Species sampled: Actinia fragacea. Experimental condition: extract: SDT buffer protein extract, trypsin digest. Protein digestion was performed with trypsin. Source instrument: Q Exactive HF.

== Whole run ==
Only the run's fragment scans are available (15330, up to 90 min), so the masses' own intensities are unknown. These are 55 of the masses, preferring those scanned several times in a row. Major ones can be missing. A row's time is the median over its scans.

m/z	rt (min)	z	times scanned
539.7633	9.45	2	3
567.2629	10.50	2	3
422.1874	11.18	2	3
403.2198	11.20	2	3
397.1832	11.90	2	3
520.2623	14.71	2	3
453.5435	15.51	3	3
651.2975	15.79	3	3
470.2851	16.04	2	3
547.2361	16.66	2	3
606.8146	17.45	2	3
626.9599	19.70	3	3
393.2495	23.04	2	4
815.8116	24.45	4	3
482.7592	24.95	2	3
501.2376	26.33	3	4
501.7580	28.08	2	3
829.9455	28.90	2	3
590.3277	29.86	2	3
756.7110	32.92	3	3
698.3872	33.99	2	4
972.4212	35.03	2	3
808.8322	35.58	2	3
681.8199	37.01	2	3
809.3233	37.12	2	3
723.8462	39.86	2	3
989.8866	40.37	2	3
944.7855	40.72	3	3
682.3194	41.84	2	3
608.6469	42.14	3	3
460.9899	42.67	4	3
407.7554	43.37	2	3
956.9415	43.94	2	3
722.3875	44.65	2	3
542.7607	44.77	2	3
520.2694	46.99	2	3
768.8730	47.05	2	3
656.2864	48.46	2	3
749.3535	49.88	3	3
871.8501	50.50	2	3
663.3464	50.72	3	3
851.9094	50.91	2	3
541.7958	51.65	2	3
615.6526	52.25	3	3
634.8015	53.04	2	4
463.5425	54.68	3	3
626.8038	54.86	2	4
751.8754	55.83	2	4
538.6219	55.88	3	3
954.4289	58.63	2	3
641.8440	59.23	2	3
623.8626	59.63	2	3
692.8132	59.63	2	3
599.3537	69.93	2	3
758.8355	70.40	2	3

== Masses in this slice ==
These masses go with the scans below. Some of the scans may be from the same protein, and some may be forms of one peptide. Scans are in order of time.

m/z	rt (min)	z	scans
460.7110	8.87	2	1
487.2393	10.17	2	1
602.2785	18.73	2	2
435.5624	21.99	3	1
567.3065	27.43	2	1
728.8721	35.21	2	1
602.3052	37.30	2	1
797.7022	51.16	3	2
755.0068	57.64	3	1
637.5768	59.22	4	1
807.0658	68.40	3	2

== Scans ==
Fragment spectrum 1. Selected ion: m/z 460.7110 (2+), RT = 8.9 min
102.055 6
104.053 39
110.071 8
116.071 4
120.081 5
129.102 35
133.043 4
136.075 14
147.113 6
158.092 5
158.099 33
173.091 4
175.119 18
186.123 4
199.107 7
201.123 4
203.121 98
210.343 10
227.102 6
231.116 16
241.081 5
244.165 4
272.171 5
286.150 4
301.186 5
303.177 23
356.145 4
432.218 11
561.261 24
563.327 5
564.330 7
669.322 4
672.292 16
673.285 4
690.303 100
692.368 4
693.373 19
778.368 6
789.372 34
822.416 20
Possible sequences:
1) MVEEEQR (confidence 0.99)
Fragment annotation:
- 175.119: y1
- 303.177: y2
- 432.218: y3
- 561.261: y4
- 690.303: y5
- 789.372: y6
- 231.116: b2
- 158.092: y1-NH3
- 286.150: y2-NH3
- 672.292: y5-H2O
- 203.121: a2
- 102.055: E immonium
- 104.053: M immonium

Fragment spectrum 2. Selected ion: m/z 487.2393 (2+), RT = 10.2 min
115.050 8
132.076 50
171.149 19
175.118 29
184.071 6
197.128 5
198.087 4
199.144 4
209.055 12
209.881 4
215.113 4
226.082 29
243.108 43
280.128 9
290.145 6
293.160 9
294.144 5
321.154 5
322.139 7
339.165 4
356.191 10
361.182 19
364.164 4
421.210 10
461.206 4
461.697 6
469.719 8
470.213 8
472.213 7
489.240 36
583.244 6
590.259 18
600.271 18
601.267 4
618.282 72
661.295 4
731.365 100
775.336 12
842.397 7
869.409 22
Possible sequences:
1) NQLEQADR (confidence 0.99)
Fragment annotation:
- 175.118: y1
- 290.145: y2
- 361.182: y3
- 489.240: y4
- 618.282: y5
- 731.365: y6
- 243.108: b2
- 356.191: b3
- 472.213: y4-NH3
- 600.271: y5-H2O
- 842.397: y7-NH3
- 421.210: y7-H2O^2+
- 226.082: b2-NH3
- 339.165: b3-NH3
- 215.113: a2

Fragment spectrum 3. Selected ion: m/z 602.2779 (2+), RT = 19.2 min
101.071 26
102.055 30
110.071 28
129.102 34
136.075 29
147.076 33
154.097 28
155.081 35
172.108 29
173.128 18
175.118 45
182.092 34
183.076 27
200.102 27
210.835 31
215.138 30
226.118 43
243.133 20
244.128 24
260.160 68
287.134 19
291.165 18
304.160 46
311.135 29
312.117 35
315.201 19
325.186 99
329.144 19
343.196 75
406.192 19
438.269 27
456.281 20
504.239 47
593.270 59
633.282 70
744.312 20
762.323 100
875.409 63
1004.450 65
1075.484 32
Possible sequences:
1) QAELEEAEER (confidence 0.99)
Fragment annotation:
- 175.118: y1
- 304.160: y2
- 504.239: y4
- 633.282: y5
- 762.323: y6
- 875.409: y7
- 1004.450: y8
- 1075.484: y9
- 200.102: b2
- 329.144: b3
- 287.134: y2-NH3
- 744.312: y6-H2O
- 182.092: b2-H2O
- 183.076: b2-NH3
- 311.135: b3-H2O
- 312.117: b3-NH3
- 101.071: a1
- 172.108: a2
- 593.270: p-H2O^2+
- 215.138: int. EL-CO
- 243.133: int. EL
- 102.055: E immonium

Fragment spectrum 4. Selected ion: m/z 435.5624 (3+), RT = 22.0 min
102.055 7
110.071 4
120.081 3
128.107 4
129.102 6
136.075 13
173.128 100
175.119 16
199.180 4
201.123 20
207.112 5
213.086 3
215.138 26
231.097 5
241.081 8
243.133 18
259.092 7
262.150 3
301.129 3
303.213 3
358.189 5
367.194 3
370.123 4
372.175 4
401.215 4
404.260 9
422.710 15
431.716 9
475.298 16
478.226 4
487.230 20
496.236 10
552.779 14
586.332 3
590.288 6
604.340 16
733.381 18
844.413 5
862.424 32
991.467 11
Possible sequences: unknown

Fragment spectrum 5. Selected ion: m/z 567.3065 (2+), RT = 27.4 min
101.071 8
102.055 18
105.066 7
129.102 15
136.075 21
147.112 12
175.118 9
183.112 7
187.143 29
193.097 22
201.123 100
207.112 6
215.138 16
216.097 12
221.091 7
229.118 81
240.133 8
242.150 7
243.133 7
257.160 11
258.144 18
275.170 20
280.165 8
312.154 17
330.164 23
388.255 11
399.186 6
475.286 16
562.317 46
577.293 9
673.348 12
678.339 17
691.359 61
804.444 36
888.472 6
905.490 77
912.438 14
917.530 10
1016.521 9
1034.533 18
Possible sequences:
1) VETLESSLQK (confidence 0.99)
Fragment annotation:
- 147.112: y1
- 275.170: y2
- 388.255: y3
- 475.286: y4
- 562.317: y5
- 691.359: y6
- 804.444: y7
- 905.490: y8
- 1034.533: y9
- 229.118: b2
- 330.164: b3
- 129.102: y1-H2O
- 257.160: y2-H2O
- 258.144: y2-NH3
- 673.348: y6-H2O
- 888.472: y8-NH3
- 1016.521: y9-H2O
- 312.154: b3-H2O
- 201.123: a2
- 187.143: int. TL-CO
- 215.138: int. TL
- 242.150: int. LQ
- 243.133: int. LE
- 101.071: Q immonium
- 102.055: E immonium

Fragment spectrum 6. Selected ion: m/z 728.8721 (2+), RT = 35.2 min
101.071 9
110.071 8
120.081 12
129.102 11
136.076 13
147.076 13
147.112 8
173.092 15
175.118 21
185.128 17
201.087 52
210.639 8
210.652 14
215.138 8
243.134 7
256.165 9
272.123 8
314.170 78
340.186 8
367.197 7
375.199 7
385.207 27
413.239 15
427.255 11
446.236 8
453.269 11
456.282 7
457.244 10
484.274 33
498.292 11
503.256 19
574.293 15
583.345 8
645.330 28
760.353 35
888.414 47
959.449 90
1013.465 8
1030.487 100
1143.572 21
Possible sequences:
1) AELLAAQDAAGAAER (confidence 0.99)
Fragment annotation:
- 175.118: y1
- 375.199: y3
- 446.236: y4
- 503.256: y5
- 574.293: y6
- 645.330: y7
- 760.353: y8
- 888.414: y9
- 959.449: y10
- 1030.487: y11
- 1143.572: y12
- 201.087: b2
- 314.170: b3
- 427.255: b4
- 498.292: b5
- 1013.465: y11-NH3
- 173.092: a2
- 185.128: int. LA
- 215.138: int. EL-CO
- 243.134: int. EL
- 256.165: int. LAA
- 272.123: int. AAE
- 101.071: Q immonium

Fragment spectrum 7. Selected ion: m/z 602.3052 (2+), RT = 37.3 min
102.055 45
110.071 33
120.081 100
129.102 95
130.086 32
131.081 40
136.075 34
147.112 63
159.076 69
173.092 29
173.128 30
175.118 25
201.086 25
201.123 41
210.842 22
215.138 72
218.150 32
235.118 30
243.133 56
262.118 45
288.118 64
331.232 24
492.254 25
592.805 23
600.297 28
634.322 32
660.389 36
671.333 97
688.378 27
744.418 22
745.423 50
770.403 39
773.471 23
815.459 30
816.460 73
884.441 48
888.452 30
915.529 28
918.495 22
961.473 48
Possible sequences:
1) LENNVENLMK (confidence 0.70)
2) something else (confidence 0.30)
Fragment annotation:
- 147.112: y1
- 634.322: y5
- 961.473: y8
- 243.133: b2
- 129.102: y1-H2O
- 130.086: y1-NH3
- 215.138: a2
- 102.055: E immonium

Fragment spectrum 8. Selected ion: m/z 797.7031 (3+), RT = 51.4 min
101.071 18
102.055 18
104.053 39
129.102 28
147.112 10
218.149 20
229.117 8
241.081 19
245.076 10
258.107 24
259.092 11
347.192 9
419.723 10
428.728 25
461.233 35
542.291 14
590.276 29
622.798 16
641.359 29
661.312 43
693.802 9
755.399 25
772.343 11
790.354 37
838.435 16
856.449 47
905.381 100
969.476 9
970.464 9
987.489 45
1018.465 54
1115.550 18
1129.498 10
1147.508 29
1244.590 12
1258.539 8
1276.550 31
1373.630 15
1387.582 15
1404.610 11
Possible sequences:
1) KLDGQVNTMQEELDEAENEAK (confidence 0.99)
Fragment annotation:
- 147.112: y1
- 218.149: y2
- 347.192: y3
- 461.233: y4
- 590.276: y5
- 661.312: y6
- 790.354: y7
- 905.381: y8
- 1018.465: y9
- 1147.508: y10
- 1276.550: y11
- 1404.610: y12
- 542.291: b5
- 641.359: b6
- 755.399: b7
- 856.449: b8
- 428.728: b8^2+
- 987.489: b9
- 1115.550: b10
- 1244.590: b11
- 622.798: b11^2+
- 1373.630: b12
- 129.102: y1-H2O
- 772.343: y7-H2O
- 1129.498: y10-H2O
- 1258.539: y11-H2O
- 1387.582: y12-NH3
- 693.802: y12-H2O^2+
- 838.435: b8-H2O
- 419.723: b8-H2O^2+
- 969.476: b9-H2O
- 970.464: b9-NH3
- 229.117: int. LD
- 241.081: int. EE-H2O
- 245.076: int. DE
- 258.107: int. QE
- 259.092: int. EE
- 101.071: Q immonium
- 102.055: E immonium
- 104.053: M immonium

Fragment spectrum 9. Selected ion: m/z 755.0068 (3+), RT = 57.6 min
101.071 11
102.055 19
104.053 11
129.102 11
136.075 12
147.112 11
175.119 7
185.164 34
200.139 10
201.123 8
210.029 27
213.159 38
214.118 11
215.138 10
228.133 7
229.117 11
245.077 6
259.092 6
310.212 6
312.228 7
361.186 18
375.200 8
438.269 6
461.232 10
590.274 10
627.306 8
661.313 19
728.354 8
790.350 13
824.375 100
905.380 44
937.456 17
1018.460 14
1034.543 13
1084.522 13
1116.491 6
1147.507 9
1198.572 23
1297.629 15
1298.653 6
Compared with scan 8, this peptide measures about 128.09 Da lighter. The peaks in common include scan 8's y1, y4, y5, y6, y7, y8, y9 and y10. Shifted by that mass: that scan's b7 to 627.306 (b6 here), b8 to 728.354 (b7 here), b11 to 1116.491 (b10 here).
Possible sequences:
1) LDGQVNTMQEELDEAENEAK (confidence 0.99)
Fragment annotation:
- 147.112: y1
- 461.232: y4
- 590.274: y5
- 661.313: y6
- 790.350: y7
- 905.380: y8
- 1018.460: y9
- 1147.507: y10
- 229.117: b2
- 627.306: b6
- 728.354: b7
- 1116.491: b10
- 129.102: y1-H2O
- 200.139: y2-H2O
- 201.123: a2
- 101.071: Q immonium
- 102.055: E immonium
- 104.053: M immonium

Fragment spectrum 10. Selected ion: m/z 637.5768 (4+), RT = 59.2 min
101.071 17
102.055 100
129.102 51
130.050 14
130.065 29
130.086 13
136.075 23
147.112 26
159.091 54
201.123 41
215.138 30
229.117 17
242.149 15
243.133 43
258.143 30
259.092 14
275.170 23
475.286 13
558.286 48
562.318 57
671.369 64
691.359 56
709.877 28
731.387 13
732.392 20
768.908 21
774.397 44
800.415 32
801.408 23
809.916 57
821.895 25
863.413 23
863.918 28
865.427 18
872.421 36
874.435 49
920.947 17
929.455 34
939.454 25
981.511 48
Compared with scan 5, the neutral mass is about 1413.68 Da heavier. Shared peaks include that scan's y1, y2, y4, y5 and y6.
Possible sequences:
1) KSQAE[Methyl]LEEAEERVETLESSLQK (confidence 0.80)
2) something else (confidence 0.20)
Fragment annotation:
- 147.112: y1
- 275.170: y2
- 475.286: y4
- 562.318: y5
- 691.359: y6
- 709.877: y12^2+
- 774.397: y13^2+
- 809.916: y14^2+
- 874.435: y15^2+
- 558.286: b5
- 671.369: b6
- 800.415: b7
- 929.455: b8
- 821.895: b14^2+
- 872.421: b15^2+
- 129.102: y1-H2O
- 130.086: y1-NH3
- 258.143: y2-NH3
- 801.408: y14-NH3^2+
- 865.427: y15-H2O^2+
- 863.413: b15-H2O^2+
- 201.123: int. SL
- 215.138: int. TL
- 229.117: int. VE
- 242.149: int. LQ
- 243.133: int. LE
- 259.092: int. EE
- 101.071: Q immonium
- 102.055: E immonium
- 863.918: b15-H2O^2+ M+1

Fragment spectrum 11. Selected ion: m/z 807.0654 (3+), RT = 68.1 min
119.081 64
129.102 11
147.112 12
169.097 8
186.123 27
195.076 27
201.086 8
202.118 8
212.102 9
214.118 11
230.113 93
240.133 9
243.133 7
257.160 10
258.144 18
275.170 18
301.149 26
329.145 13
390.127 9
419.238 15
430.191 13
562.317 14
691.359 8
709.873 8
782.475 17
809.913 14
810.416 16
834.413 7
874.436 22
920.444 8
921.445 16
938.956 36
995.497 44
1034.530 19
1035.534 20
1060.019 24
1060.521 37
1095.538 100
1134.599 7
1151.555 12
Possible sequences: none found

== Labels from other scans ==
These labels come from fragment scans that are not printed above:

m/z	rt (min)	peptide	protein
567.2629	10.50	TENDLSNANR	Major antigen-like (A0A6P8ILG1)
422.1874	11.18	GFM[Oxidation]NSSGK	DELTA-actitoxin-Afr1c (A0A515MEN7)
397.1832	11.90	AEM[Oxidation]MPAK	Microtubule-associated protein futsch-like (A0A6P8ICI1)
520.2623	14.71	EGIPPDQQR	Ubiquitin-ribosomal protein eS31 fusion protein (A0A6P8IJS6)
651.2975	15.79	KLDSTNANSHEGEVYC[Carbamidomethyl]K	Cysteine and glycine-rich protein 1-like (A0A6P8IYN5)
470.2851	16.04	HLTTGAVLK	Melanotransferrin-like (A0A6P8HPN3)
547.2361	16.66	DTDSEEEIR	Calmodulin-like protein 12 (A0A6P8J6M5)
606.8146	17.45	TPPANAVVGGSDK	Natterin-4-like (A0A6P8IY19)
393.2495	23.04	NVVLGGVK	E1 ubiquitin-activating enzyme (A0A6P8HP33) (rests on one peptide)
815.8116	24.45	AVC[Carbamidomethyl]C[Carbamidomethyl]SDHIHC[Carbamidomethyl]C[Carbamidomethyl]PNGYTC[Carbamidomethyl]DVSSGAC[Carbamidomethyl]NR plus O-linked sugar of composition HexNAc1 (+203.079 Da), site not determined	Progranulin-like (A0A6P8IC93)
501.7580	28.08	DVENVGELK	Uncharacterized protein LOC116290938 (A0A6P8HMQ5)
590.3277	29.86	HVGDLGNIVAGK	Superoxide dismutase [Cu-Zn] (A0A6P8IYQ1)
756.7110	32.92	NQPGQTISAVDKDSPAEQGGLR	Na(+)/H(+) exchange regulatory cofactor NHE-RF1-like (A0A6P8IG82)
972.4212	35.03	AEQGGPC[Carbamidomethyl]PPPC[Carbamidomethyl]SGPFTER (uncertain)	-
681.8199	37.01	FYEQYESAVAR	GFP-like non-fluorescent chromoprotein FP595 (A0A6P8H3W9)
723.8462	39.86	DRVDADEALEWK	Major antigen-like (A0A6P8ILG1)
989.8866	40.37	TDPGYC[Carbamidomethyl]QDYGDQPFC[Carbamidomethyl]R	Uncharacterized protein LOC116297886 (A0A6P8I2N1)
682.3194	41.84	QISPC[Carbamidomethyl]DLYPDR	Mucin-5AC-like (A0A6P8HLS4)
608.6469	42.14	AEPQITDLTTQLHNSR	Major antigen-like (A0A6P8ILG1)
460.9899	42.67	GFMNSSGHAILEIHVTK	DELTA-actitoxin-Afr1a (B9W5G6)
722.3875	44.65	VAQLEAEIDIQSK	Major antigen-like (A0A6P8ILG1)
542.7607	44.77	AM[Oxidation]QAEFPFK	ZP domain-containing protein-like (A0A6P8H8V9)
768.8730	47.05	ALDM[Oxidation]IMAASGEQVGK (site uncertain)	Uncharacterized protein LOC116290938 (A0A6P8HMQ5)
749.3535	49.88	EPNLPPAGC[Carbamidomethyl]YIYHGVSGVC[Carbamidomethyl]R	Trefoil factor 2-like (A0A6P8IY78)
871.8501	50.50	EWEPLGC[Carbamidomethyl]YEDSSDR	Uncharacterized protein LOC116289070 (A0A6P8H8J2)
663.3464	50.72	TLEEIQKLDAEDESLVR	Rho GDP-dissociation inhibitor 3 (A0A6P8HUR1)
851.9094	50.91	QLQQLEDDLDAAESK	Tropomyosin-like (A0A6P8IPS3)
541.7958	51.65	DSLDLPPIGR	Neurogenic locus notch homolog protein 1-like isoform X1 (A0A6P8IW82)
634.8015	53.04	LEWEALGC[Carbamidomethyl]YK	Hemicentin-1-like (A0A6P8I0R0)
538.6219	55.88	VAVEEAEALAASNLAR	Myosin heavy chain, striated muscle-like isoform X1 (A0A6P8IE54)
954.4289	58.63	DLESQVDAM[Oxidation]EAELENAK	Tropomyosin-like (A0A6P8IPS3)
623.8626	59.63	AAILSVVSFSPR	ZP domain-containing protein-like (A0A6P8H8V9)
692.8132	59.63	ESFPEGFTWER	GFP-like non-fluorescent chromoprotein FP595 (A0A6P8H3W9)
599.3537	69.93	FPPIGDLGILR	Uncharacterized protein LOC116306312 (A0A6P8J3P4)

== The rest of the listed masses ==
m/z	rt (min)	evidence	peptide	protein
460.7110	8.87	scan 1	MVEEEQR	Myosin heavy chain, striated muscle-like isoform X1 (A0A6P8IE54)
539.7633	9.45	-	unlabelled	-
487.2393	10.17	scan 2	NQLEQADR	Myosin heavy chain, striated muscle-like isoform X1 (A0A6P8IE54)
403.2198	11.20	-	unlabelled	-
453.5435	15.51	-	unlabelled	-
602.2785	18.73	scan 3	QAELEEAEER	Myosin heavy chain, striated muscle-like isoform X1 (A0A6P8IE54)
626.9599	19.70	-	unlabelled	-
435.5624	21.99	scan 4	unlabelled	-
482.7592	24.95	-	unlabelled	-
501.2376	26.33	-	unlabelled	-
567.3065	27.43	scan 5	VETLESSLQK	Myosin heavy chain, striated muscle-like isoform X1 (A0A6P8IE54)
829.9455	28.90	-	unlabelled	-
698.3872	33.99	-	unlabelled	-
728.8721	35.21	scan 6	AELLAAQDAAGAAER	Myosin heavy chain, striated muscle-like isoform X1 (A0A6P8IE54)
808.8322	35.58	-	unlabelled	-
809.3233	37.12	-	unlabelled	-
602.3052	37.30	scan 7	LENNVENLMK (uncertain)	Myosin heavy chain, striated muscle-like isoform X1 (A0A6P8IE54), if the peptide is right
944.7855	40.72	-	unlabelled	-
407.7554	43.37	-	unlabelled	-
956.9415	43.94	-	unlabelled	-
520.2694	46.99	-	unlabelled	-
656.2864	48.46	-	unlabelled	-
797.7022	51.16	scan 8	KLDGQVNTMQEELDEAENEAK	Myosin heavy chain, striated muscle-like isoform X1 (A0A6P8IE54)
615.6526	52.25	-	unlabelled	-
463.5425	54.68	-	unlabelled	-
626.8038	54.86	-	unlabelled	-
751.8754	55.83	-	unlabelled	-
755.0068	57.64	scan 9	LDGQVNTMQEELDEAENEAK	Myosin heavy chain, striated muscle-like isoform X1 (A0A6P8IE54)
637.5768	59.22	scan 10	KSQAE[Methyl]LEEAEERVETLESSLQK (uncertain)	Myosin heavy chain, striated muscle-like isoform X1 (A0A6P8IE54), if the peptide is right
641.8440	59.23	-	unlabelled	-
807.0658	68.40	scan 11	unlabelled	-
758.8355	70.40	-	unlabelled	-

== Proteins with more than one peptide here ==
- Scans 1, 2, 3, 5, 6, 8 and 9: 7 peptides of Myosin heavy chain, striated muscle-like isoform X1 (LOC116299520, A0A6P8IE54, Actinia tenebrosa). These scans cover residues 1646-1652, 1680-1687, 1719-1739, 1757-1771 and 1890-1909 of its 1948 residues. Scans 7 and 10 may belong here too.